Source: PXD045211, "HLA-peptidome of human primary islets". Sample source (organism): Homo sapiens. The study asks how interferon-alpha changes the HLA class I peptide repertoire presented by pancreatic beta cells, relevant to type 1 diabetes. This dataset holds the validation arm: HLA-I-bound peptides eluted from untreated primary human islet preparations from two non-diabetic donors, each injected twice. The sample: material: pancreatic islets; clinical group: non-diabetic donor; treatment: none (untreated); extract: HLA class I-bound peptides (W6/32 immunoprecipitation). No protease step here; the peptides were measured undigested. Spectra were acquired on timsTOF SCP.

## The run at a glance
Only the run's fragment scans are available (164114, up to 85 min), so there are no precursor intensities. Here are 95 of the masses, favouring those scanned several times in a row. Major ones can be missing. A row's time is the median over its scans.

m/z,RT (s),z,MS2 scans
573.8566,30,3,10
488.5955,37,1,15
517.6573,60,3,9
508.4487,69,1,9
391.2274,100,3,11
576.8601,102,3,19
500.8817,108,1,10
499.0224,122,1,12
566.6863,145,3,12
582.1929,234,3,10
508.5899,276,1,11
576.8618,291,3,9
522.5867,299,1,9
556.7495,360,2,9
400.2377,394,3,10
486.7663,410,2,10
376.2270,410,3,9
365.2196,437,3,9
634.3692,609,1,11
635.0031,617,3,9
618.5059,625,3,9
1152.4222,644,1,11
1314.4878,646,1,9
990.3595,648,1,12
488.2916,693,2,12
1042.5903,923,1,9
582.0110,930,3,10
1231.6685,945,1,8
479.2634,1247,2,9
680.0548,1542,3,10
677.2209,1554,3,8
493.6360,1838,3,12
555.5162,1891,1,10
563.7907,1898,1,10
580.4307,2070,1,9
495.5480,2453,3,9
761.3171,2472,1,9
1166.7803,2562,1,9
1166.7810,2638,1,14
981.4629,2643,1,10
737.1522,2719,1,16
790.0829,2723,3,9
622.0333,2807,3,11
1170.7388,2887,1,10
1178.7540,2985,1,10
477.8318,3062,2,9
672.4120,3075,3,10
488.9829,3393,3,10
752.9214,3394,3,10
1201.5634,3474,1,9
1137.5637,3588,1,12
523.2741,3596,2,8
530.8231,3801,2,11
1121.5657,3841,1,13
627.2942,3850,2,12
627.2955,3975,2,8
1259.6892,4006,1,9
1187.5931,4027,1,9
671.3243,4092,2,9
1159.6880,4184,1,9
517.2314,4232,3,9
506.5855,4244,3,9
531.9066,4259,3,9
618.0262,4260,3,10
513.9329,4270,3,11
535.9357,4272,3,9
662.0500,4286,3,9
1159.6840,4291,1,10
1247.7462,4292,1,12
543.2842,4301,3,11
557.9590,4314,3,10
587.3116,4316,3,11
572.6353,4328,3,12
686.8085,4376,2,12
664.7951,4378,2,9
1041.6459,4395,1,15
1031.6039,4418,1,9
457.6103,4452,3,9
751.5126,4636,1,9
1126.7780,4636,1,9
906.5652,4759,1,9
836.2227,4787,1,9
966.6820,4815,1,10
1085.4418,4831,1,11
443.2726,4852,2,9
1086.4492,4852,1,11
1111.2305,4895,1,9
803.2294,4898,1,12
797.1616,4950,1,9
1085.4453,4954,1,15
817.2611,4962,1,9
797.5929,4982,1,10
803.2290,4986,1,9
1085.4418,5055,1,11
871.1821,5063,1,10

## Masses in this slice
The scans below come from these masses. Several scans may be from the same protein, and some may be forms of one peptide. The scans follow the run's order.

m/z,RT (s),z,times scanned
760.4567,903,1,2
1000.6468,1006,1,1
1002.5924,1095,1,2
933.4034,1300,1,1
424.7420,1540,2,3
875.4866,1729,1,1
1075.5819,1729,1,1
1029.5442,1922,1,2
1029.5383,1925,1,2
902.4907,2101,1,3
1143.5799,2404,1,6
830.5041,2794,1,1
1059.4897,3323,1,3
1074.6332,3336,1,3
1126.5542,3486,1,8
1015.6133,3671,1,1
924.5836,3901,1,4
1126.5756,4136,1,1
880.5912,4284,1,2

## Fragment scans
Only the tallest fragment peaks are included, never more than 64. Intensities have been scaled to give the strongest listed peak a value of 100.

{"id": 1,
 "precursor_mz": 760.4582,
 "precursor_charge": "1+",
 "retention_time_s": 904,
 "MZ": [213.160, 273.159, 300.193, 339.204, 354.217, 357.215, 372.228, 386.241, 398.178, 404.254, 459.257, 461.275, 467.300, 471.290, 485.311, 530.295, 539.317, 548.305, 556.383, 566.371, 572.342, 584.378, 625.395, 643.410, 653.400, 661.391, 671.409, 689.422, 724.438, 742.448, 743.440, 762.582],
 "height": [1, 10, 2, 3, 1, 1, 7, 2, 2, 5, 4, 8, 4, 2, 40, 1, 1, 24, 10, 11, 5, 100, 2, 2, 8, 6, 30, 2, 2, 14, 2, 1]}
Interpreted peaks: 404.254 y4, 461.275 y5, 548.305 y6, 661.391 y7, 213.160 b2, 300.193 b3, 357.215 b4, 485.311 b5, 584.378 b6, 671.409 b7, 386.241 y4-H2O, 530.295 y6-H2O, 339.204 b4-H2O, 467.300 b5-H2O, 566.371 b6-H2O, 653.400 b7-H2O, 556.383 a6, 643.410 a7, 742.448 precursor-H2O, 743.440 precursor-NH3, 273.159 int SGK, 372.228 int SGKV
Best match: VLSGKVSA
P(correct): 0.99
Not ruled out: none close

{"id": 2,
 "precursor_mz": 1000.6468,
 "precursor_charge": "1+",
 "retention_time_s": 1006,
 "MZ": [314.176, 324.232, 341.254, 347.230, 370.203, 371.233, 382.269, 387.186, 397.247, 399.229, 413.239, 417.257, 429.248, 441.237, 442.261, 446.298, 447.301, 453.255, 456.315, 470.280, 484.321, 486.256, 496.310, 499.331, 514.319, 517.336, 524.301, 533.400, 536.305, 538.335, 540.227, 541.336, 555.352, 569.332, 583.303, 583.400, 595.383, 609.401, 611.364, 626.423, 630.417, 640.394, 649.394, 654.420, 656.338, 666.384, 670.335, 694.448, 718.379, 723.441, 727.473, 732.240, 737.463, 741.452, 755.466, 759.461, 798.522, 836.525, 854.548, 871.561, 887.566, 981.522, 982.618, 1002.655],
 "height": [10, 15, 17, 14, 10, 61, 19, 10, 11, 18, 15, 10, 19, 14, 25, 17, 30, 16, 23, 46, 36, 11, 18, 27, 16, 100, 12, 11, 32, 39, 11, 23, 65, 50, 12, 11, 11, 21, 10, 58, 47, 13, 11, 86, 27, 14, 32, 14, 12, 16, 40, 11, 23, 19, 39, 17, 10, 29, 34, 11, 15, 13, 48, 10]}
Interpreted peaks: 347.230 y3, 446.298 y4, 517.336 y5, 630.417 y6, 759.461 y7, 887.566 y8, 371.233 b3, 484.321 b4, 555.352 b5, 654.420 b6, 755.466 b7, 854.548 b8, 499.331 y5-H2O, 741.452 y7-H2O, 538.335 b5-NH3, 737.463 b7-H2O, 836.525 b8-H2O, 456.315 a4, 626.423 a6, 727.473 a7, 982.618 precursor-H2O, 314.176 int EIA, 413.239 int EIAV, 442.261 int KEIA
Best match: IKEIAVTVK
P(correct): 0.99
Not ruled out: none close

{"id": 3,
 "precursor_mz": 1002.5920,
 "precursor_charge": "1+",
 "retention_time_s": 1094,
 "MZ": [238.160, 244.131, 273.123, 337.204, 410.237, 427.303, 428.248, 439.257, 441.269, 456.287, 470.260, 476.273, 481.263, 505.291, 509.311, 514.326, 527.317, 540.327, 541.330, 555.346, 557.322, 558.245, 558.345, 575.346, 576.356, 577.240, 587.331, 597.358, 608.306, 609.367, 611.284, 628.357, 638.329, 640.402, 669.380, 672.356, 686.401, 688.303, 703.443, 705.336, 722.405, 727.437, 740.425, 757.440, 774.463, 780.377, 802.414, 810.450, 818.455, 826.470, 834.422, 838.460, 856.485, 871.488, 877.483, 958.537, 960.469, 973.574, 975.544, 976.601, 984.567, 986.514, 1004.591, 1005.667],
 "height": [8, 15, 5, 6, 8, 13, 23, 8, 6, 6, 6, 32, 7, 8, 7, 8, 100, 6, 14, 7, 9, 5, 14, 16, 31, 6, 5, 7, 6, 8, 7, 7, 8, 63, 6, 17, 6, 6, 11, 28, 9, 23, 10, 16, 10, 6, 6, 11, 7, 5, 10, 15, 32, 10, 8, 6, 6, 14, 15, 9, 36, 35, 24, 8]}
Interpreted peaks: 476.273 y4, 575.346 y5, 703.443 y6, 818.455 y7, 428.248 b4, 527.317 b5, 640.402 b6, 727.437 b7, 856.485 b8, 557.322 y5-H2O, 686.401 y6-NH3, 410.237 b4-H2O, 509.311 b5-H2O, 838.460 b8-H2O, 984.567 precursor-H2O, 244.131 int DK, 456.287 int IDKV
Best match: AIDKVLSEK
P(correct): 0.99
Not ruled out: none close

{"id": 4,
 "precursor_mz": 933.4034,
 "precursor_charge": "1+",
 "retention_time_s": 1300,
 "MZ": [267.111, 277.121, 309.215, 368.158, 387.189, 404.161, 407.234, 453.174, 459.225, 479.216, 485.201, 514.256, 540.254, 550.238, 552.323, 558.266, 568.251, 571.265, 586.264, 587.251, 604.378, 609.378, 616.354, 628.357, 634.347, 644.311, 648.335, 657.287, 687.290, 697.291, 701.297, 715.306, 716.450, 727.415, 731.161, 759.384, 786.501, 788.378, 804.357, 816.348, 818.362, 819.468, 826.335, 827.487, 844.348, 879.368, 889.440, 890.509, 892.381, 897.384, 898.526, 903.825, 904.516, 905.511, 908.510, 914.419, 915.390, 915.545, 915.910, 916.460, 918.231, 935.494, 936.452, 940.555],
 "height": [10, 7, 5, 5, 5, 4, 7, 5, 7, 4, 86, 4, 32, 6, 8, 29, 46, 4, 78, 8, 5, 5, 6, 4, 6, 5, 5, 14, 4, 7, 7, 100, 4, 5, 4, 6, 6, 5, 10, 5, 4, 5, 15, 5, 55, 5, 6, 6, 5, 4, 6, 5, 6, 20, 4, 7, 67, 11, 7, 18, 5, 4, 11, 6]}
Interpreted peaks: 485.201 y4, 657.287 y6, 804.357 y7, 277.121 b2, 586.264 b5, 715.306 b6, 844.348 b7, 568.251 b5-H2O, 697.291 b6-H2O, 826.335 b7-H2O, 558.266 a5, 816.348 a7, 915.390 precursor-H2O, 267.111 int HE, 368.158 int THE
Best match: EFATHEEA
P(correct): 0.95
Not ruled out: none close

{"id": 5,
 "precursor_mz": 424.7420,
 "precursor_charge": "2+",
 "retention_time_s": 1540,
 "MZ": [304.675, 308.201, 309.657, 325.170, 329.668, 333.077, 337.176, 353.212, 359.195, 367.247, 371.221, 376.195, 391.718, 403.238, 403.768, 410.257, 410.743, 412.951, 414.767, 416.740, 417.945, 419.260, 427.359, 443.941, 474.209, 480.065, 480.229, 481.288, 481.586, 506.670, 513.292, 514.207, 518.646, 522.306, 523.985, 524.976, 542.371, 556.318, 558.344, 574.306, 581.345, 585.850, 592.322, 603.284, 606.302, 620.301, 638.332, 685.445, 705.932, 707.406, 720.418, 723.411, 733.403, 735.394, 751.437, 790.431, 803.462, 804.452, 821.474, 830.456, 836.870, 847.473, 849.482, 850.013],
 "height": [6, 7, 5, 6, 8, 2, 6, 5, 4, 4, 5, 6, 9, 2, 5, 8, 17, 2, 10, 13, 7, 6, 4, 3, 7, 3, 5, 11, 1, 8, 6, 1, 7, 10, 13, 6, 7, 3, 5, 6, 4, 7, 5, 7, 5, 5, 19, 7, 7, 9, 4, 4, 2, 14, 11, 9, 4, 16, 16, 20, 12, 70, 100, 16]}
Interpreted peaks: nothing assigned
Best match: unknown

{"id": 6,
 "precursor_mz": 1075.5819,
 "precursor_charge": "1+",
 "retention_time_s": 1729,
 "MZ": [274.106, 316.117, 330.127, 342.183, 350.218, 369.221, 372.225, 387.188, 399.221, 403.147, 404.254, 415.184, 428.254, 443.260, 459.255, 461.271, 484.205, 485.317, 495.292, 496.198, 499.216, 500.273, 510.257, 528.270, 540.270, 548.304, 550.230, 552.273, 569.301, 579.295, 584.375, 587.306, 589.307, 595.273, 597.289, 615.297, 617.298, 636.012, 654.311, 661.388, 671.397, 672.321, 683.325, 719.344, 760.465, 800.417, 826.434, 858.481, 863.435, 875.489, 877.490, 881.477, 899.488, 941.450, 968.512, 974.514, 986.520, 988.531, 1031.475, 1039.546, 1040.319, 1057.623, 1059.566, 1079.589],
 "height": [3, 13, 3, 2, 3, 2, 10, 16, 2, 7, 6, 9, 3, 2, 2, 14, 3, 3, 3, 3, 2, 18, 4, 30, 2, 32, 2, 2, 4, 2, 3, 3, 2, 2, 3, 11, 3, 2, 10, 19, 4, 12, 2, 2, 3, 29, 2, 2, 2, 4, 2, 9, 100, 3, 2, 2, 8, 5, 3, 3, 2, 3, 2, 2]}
Compared with scan 1, the neutral mass is about 315.12 Da heavier. Shared peaks include that scan's y4, y5, y6 and y7. Shifted by that mass: scan 1's b5 to 800.417 (b8 here), b6 to 899.488 (b9 here), b7 to 986.520 (b10 here).
Interpreted peaks: 404.254 y4, 461.271 y5, 548.304 y6, 661.388 y7, 760.465 y8, 875.489 y9, 316.117 b3, 415.184 b4, 528.270 b5, 615.297 b6, 672.321 b7, 800.417 b8, 899.488 b9, 986.520 b10, 443.260 y5-H2O, 510.257 b5-H2O, 597.289 b6-H2O, 654.311 b7-H2O, 881.477 b9-H2O, 968.512 b10-H2O, 387.188 a4, 500.273 a5, 587.306 a6, 372.225 int SGKV
Best match: AEDVLSGKVSA
P(correct): 0.99
Not ruled out: none close

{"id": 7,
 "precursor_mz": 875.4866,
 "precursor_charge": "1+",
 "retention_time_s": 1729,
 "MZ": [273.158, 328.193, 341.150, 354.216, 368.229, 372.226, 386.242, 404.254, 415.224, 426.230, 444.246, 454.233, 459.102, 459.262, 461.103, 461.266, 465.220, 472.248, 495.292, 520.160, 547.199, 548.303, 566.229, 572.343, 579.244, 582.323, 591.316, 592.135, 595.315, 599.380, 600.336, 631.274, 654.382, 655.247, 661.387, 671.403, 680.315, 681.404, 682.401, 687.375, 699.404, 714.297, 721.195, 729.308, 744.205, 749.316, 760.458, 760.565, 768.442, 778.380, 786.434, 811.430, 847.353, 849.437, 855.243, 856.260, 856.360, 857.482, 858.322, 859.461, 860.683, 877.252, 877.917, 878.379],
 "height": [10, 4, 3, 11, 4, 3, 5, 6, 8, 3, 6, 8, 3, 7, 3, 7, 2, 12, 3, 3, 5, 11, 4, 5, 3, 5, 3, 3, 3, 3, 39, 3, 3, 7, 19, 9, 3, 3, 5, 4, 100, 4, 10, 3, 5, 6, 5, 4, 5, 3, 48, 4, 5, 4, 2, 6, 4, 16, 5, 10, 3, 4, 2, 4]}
Relative to scan 1, the neutral mass is about 115.03 Da heavier. Recurring here: scan 1's y4, y5, y6 and y7. Shifted by that mass: that scan's b2 to 328.193 (b3 here), b3 to 415.224 (b4 here), b4 to 472.248 (b5 here), b5 to 600.336 (b6 here), b6 to 699.404 (b7 here).
Interpreted peaks: 404.254 y4, 461.266 y5, 548.303 y6, 661.387 y7, 760.458 y8, 328.193 b3, 415.224 b4, 472.248 b5, 600.336 b6, 699.404 b7, 786.434 b8, 386.242 y4-H2O, 444.246 y5-NH3, 454.233 b5-H2O, 582.323 b6-H2O, 681.404 b7-H2O, 768.442 b8-H2O, 572.343 a6, 671.403 a7, 857.482 precursor-H2O, 273.158 int SGK, 372.226 int SGKV
Best match: DVLSGKVSA
P(correct): 0.99
Not ruled out: none close

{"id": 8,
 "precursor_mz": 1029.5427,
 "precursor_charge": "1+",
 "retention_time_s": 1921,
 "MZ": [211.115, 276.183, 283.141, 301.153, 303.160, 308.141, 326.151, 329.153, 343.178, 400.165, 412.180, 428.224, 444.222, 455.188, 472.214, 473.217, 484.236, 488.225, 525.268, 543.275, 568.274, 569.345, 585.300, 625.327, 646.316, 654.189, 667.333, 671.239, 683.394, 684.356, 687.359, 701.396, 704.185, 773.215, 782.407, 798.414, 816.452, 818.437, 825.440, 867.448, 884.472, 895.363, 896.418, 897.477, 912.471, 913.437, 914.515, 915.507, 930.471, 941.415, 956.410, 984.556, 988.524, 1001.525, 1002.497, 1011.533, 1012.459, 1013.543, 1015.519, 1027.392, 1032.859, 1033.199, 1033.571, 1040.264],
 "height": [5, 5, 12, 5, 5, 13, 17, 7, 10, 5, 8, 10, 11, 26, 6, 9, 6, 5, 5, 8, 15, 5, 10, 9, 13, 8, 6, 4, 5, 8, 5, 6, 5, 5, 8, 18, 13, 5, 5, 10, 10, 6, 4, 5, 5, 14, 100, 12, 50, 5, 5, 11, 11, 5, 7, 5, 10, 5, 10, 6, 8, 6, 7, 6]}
Interpreted peaks: 687.359 y6, 914.515 y8, 343.178 b3, 472.214 b4, 585.300 b5, 684.356 b6, 798.414 b7, 912.471 b8, 428.224 y4-NH3, 825.440 y7-H2O, 897.477 y8-NH3, 455.188 b4-NH3, 568.274 b5-NH3, 667.333 b6-NH3, 444.222 a4, 884.472 a8, 1011.533 precursor-H2O, 915.507 y8 iso1
Best match: DAREIVNNV
P(correct): 0.99
Not ruled out: none close

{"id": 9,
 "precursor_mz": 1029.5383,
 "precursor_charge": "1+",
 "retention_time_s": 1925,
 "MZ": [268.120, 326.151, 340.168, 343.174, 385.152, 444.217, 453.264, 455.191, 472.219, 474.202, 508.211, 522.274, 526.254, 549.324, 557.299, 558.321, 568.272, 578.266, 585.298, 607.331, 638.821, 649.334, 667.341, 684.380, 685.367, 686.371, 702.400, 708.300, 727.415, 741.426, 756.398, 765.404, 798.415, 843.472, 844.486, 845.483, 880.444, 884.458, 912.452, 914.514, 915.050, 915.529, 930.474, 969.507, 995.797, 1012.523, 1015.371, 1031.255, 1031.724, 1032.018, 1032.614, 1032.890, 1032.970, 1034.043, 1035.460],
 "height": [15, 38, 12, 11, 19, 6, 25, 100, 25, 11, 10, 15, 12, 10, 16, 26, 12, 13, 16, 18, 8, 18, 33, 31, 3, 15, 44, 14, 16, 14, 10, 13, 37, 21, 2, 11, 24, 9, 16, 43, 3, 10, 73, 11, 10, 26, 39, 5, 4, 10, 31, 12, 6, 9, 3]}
Same precursor as scan 8 and at about the same time. Recurring here: that scan's b3, b4, b5, b7, b8 and y8.
Interpreted peaks: 558.321 y5, 843.472 y7, 914.514 y8, 343.174 b3, 472.219 b4, 585.298 b5, 684.380 b6, 798.415 b7, 912.452 b8, 455.191 b4-NH3, 568.272 b5-NH3, 667.341 b6-NH3, 444.217 a4, 557.299 a5, 884.458 a8, 1012.523 precursor-NH3, 844.486 y7 iso1, 915.529 y8 iso1
Best match: DAREIVNNV
P(correct): 0.99
Not ruled out: none close

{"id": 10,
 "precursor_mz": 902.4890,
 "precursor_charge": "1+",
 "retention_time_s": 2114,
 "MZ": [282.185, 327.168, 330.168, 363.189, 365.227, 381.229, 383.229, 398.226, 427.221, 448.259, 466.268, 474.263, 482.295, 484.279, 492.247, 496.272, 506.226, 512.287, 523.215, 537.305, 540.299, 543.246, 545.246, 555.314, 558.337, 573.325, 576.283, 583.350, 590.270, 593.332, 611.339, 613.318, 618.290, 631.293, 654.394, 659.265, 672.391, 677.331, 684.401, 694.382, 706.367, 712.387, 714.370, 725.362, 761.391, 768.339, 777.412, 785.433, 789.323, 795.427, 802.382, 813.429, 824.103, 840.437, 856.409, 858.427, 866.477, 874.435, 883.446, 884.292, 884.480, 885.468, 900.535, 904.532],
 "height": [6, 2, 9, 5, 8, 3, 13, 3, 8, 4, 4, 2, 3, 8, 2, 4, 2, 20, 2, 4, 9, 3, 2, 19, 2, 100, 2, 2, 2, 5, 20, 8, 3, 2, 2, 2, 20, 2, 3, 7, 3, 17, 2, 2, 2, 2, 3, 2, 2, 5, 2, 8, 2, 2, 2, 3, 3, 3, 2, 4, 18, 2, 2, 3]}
Interpreted peaks: 363.189 y4, 573.325 y6, 672.391 y7, 330.168 b3, 427.221 b4, 540.299 b5, 611.339 b6, 712.387 b7, 813.429 b8, 555.314 y6-H2O, 654.394 y7-H2O, 593.332 b6-H2O, 694.382 b7-H2O, 795.427 b8-H2O, 583.350 a6, 684.401 a7, 785.433 a8, 884.480 precursor-H2O, 885.468 precursor-NH3, 282.185 int PIA, 383.229 int PIAT, 484.279 int PIATT
Best match: TEVPIATTA
P(correct): 0.99
Not ruled out: none close

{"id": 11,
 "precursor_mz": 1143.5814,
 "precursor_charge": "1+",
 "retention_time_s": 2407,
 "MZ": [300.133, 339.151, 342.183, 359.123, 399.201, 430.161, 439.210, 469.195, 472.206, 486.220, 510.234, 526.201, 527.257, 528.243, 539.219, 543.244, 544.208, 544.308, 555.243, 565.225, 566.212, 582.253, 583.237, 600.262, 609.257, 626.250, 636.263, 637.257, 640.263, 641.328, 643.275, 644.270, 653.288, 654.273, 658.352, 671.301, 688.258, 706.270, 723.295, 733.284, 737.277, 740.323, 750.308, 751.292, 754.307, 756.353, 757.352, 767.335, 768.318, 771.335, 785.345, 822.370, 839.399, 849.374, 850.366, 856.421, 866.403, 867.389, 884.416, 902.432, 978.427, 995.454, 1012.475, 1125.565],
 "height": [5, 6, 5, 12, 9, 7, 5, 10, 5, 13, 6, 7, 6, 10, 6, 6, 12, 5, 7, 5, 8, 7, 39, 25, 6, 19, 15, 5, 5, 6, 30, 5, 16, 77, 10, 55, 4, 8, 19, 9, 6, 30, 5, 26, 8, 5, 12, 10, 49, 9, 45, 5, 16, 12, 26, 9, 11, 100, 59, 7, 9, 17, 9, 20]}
Interpreted peaks: 544.308 y5, 658.352 y6, 902.432 y8, 486.220 b4, 600.262 b5, 671.301 b6, 785.345 b7, 884.416 b8, 1012.475 b9, 641.328 y6-NH3, 582.253 b5-H2O, 583.237 b5-NH3, 653.288 b6-H2O, 654.273 b6-NH3, 767.335 b7-H2O, 768.318 b7-NH3, 866.403 b8-H2O, 867.389 b8-NH3, 995.454 b9-NH3, 757.352 a7, 856.421 a8, 1125.565 precursor-H2O, 300.133 int NAN, 342.183 int NVQ, 359.123 int DEN, 399.201 int NANV, 430.161 int DENA, 472.206 int LDEN
Best match: QLDENANVQL
P(correct): 0.99
Not ruled out: none close

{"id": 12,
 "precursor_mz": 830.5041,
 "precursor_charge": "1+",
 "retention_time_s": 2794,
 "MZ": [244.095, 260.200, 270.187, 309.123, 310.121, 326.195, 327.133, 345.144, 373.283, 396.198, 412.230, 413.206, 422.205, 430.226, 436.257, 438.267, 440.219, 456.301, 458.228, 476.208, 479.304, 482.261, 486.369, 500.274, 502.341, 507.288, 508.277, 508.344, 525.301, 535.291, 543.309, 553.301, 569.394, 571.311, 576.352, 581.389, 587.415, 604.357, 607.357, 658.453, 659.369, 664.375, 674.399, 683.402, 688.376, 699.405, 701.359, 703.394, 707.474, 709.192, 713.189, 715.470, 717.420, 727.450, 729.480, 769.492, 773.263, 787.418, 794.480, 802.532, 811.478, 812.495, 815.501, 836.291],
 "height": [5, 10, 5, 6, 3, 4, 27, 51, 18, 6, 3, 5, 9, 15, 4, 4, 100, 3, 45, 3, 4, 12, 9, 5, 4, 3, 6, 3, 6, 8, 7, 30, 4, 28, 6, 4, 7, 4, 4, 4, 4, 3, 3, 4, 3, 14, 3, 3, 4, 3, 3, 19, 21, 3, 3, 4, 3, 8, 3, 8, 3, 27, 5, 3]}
Interpreted peaks: 260.200 y2, 373.283 y3, 486.369 y4, 587.415 y5, 658.453 y6, 715.470 y7, 244.095 b3, 345.144 b4, 458.228 b5, 571.311 b6, 699.405 b7, 327.133 b4-H2O, 440.219 b5-H2O, 553.301 b6-H2O, 430.226 a5, 543.309 a6, 812.495 precursor-H2O
Best match: DGATILKL
P(correct): 0.99
Not ruled out: none close

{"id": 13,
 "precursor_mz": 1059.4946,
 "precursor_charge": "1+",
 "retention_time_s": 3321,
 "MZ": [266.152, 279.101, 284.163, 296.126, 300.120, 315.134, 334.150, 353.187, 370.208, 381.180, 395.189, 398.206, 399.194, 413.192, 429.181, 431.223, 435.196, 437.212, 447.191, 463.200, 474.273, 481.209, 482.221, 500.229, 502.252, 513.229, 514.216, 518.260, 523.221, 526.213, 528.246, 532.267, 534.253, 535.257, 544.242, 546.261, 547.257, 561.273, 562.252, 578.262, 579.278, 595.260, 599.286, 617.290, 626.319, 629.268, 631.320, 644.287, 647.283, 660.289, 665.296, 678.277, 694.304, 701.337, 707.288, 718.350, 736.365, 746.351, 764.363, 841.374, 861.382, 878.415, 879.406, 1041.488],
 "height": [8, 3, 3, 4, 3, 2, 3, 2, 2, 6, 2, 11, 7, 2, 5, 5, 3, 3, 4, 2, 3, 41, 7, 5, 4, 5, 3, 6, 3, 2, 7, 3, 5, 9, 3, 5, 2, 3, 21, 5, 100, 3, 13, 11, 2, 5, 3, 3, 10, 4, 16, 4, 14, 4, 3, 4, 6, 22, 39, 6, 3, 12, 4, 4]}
Interpreted peaks: 296.126 y2, 395.189 y3, 482.221 y4, 579.278 y5, 694.304 y6, 841.374 y7, 481.209 b4, 578.262 b5, 665.296 b6, 764.363 b7, 878.415 b8, 561.273 y5-H2O, 562.252 y5-NH3, 463.200 b4-H2O, 647.283 b6-H2O, 746.351 b7-H2O, 861.382 b8-NH3, 736.365 a7, 266.152 int PSV-H2O, 284.163 int PSV, 300.120 int DPS, 398.206 int PSVN, 399.194 int DPSV, 447.191 int FDPS, 879.406 b8 iso1
Best match: FAFDPSVNY
P(correct): 0.99
Not ruled out: none close

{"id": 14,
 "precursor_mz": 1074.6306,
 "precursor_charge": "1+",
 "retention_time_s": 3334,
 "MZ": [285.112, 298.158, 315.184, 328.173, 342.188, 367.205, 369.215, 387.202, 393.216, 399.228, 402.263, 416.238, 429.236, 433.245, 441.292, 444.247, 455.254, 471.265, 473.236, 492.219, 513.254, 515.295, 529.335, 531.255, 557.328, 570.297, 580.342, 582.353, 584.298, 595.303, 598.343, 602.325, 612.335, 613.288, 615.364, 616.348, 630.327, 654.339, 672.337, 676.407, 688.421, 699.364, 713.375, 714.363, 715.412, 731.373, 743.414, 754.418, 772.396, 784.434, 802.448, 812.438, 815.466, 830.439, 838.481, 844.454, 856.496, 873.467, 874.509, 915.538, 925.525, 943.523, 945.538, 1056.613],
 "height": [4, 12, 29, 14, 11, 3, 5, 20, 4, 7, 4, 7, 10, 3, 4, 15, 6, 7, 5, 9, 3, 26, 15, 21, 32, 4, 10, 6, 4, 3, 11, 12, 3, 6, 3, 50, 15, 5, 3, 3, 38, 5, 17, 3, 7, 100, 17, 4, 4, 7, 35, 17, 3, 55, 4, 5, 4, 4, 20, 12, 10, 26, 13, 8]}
Interpreted peaks: 688.421 y6, 874.509 y7, 387.202 b3, 515.295 b4, 616.348 b5, 731.373 b6, 830.439 b7, 943.523 b8, 856.496 y7-H2O, 598.343 b5-H2O, 812.438 b7-H2O, 925.525 b8-H2O, 802.448 a7, 915.538 a8, 1056.613 precursor-H2O, 315.184 int WK, 429.236 int TDVI, 444.247 int KTDV, 531.255 int WKTD
Best match: SLWKTDVIL
P(correct): 0.99
Not ruled out: none close

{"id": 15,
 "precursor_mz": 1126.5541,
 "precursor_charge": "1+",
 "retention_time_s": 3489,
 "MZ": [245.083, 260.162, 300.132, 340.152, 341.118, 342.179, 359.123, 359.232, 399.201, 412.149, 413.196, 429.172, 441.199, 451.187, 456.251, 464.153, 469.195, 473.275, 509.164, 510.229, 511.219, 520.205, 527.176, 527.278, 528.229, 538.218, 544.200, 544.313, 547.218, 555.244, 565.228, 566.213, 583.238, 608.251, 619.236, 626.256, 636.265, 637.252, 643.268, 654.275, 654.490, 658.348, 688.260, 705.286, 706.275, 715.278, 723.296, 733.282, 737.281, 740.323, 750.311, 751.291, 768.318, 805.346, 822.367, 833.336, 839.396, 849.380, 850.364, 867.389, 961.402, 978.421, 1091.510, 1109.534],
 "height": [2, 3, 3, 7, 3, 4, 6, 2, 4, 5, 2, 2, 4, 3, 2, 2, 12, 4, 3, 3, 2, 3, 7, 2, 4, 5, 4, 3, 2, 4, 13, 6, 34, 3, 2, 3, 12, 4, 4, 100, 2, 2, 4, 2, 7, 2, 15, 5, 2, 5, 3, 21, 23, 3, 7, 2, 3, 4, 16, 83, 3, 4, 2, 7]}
Compared with scan 11, this peptide measures about 17.03 Da lighter. Shared peaks include scan 11's y5 and y6. Moved by the same mass: scan 11's b4 to 469.195, b5 to 583.238, b6 to 654.275, b7 to 768.318, b8 to 867.389.
Interpreted peaks: 260.162 y2, 359.232 y3, 473.275 y4, 544.313 y5, 658.348 y6, 340.152 b3, 469.195 b4, 583.238 b5, 654.275 b6, 768.318 b7, 867.389 b8, 565.228 b5-H2O, 566.213 b5-NH3, 636.265 b6-H2O, 637.252 b6-NH3, 750.311 b7-H2O, 751.291 b7-NH3, 849.380 b8-H2O, 850.364 b8-NH3, 978.421 b9-NH3, 441.199 a4, 555.244 a5, 740.323 a7, 839.396 a8, 300.132 int NAN, 342.179 int NVQ, 359.123 int DEN, 399.201 int NANV, 429.172 int ENAN
Best match: (pyro)-QLDENANVQL
P(correct): 0.99
Not ruled out: none close

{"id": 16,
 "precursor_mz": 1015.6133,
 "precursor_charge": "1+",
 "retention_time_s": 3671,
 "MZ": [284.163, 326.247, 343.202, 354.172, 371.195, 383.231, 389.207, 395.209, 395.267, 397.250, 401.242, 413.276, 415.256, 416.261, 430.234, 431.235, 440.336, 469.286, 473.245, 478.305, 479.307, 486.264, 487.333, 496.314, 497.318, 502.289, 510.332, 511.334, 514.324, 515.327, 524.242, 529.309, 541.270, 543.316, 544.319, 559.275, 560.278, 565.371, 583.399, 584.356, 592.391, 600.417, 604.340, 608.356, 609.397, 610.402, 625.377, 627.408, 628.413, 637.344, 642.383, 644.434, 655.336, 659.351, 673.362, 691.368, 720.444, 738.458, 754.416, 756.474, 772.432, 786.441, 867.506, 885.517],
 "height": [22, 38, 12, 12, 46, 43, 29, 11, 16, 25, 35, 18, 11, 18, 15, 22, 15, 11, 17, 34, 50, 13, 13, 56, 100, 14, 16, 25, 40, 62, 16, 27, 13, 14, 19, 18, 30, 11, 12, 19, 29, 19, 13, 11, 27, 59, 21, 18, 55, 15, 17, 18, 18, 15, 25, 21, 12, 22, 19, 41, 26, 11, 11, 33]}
Interpreted peaks: 389.207 y3, 502.289 y4, 326.247 b3, 413.276 b4, 514.324 b5, 627.408 b6, 371.195 y3-H2O, 395.267 b4-H2O, 496.314 b5-H2O, 609.397 b6-H2O, 343.202 int TLQ, 415.256 int LIST, 430.234 int STLQ
Best match: VLISTLQEL
P(correct): 0.99
Not ruled out: none close

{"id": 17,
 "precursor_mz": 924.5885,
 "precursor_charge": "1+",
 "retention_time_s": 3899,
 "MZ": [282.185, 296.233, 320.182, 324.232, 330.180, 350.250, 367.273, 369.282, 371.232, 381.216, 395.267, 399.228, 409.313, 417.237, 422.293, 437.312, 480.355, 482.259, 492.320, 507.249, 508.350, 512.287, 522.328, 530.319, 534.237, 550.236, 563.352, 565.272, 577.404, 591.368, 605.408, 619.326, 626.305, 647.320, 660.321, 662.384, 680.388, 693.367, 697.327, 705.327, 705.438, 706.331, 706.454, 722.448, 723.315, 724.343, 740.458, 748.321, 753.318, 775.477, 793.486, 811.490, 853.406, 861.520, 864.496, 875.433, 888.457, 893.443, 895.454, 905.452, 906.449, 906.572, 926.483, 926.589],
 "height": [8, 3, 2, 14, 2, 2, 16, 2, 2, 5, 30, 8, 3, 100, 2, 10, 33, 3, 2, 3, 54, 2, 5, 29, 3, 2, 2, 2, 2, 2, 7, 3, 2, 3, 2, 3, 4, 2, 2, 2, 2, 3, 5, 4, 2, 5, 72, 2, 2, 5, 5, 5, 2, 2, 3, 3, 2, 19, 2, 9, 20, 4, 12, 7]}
Interpreted peaks: 320.182 y3, 417.237 y4, 530.319 y5, 740.458 y7, 811.490 y8, 282.185 b3, 395.267 b4, 508.350 b5, 605.408 b6, 706.454 b7, 793.486 b8, 399.228 y4-H2O, 722.448 y7-H2O, 775.477 b8-H2O, 367.273 a4, 480.355 a5, 577.404 a6, 906.572 precursor-H2O, 324.232 int PLL, 522.328 int PLLPT
Best match: IAPLLPTSL
P(correct): 0.99
Not ruled out: none close

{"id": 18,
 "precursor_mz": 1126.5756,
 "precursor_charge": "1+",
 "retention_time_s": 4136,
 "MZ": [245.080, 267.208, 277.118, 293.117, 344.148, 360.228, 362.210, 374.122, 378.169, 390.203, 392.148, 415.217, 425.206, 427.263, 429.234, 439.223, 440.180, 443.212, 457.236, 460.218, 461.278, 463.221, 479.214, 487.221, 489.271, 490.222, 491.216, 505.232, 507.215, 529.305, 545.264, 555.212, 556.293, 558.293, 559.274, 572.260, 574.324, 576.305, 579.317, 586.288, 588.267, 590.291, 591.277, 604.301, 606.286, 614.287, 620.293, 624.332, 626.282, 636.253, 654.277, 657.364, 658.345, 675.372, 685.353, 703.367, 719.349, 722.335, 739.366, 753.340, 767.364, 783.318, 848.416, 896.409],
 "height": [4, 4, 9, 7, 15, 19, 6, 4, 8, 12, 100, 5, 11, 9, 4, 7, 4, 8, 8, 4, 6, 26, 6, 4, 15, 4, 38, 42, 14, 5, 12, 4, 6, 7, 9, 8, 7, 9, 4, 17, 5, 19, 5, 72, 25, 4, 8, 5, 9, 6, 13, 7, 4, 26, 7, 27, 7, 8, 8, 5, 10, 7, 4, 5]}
Interpreted peaks: 360.228 b3, 489.271 b4, 604.301 b5, 703.367 b6, 620.293 y5-H2O, 896.409 y7-H2O, 586.288 b5-H2O, 685.353 b6-H2O, 848.416 b7-H2O, 461.278 a4, 576.305 a5, 675.372 a6, 344.148 int EDV, 378.169 int DVY, 390.203 int LFE, 392.148 int FED, 491.216 int FEDV, 505.232 int LFED, 507.215 int EDVY
Best match: VLFEDVYEL
P(correct): 0.98
Not ruled out: none close

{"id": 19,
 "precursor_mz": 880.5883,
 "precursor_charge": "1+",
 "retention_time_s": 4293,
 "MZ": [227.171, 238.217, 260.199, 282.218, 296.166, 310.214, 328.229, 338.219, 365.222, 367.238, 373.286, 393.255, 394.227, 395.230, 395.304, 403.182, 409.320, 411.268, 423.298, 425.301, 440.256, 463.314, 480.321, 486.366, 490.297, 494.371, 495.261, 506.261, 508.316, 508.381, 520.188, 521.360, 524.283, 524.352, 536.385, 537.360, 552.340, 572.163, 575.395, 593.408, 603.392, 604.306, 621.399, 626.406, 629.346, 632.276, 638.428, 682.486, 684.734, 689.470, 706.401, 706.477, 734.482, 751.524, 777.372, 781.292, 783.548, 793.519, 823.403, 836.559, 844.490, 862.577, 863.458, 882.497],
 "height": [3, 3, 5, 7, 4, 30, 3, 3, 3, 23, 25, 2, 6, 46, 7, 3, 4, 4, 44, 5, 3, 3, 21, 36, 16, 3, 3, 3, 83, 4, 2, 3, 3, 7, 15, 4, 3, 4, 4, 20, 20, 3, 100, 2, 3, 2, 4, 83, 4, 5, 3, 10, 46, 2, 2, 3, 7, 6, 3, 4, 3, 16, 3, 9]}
Interpreted peaks: 260.199 y2, 373.286 y3, 486.366 y4, 682.486 y6, 783.548 y7, 296.166 b3, 395.230 b4, 508.316 b5, 621.399 b6, 734.482 b7, 490.297 b5-H2O, 603.392 b6-H2O, 367.238 a4, 480.321 a5, 593.408 a6, 862.577 precursor-H2O, 310.214 int PVI, 411.268 int TPVI, 423.298 int PVIL, 536.385 int PVILL
Best match: PTPVILLK
P(correct): 0.99
Not ruled out: none close

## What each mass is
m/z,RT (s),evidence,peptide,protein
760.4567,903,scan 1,VLSGKVSA,EIF3F
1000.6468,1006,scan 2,IKEIAVTVK,CCT7
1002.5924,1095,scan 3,AIDKVLSEK,CYP1A1
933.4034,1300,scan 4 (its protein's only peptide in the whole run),EFATHEEA,HNRNPF (rests on one peptide)
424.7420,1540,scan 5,unassigned,-
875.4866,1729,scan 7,DVLSGKVSA,EIF3F
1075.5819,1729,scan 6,AEDVLSGKVSA,EIF3F
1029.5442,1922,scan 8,DAREIVNNV,TOP2B
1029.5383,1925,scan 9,DAREIVNNV,TOP2B
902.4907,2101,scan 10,TEVPIATTA,RAB3GAP2
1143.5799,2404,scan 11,QLDENANVQL,CYP1A1
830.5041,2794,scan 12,DGATILKL,CCT7 (or a close relative)
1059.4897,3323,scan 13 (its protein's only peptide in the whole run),FAFDPSVNY,TRIM22 (rests on one peptide)
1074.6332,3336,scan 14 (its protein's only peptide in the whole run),SLWKTDVIL,NMES1 (rests on one peptide)
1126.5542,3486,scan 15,(pyro)-QLDENANVQL,CYP1A1
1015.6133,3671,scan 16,VLISTLQEL,CYP1A1
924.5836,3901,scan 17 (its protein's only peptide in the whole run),IAPLLPTSL,UFL1 (rests on one peptide)
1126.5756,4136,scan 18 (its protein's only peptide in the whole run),VLFEDVYEL,CASK (rests on one peptide)
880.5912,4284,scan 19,PTPVILLK,CCT7

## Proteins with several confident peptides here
- Scans 1, 6 and 7: 3 peptides of Eukaryotic translation initiation factor 3 subunit F (EIF3F, O00303). These scans cover residues 290-300 of its 357 residues.
- Scans 2, 12 and 19: 3 peptides of T-complex protein 1 subunit eta (CCT7, Q99832). These scans cover residues 3-10, 61-68 and 136-144 of its 543 residues. 1 of the peptides could also come from a close relative.
- Scans 3, 11, 15 and 16: 3 peptides of Cytochrome P450 1A1 (CYP1A1, P04798). These scans cover residues 169-177, 293-302 and 438-446 of its 512 residues.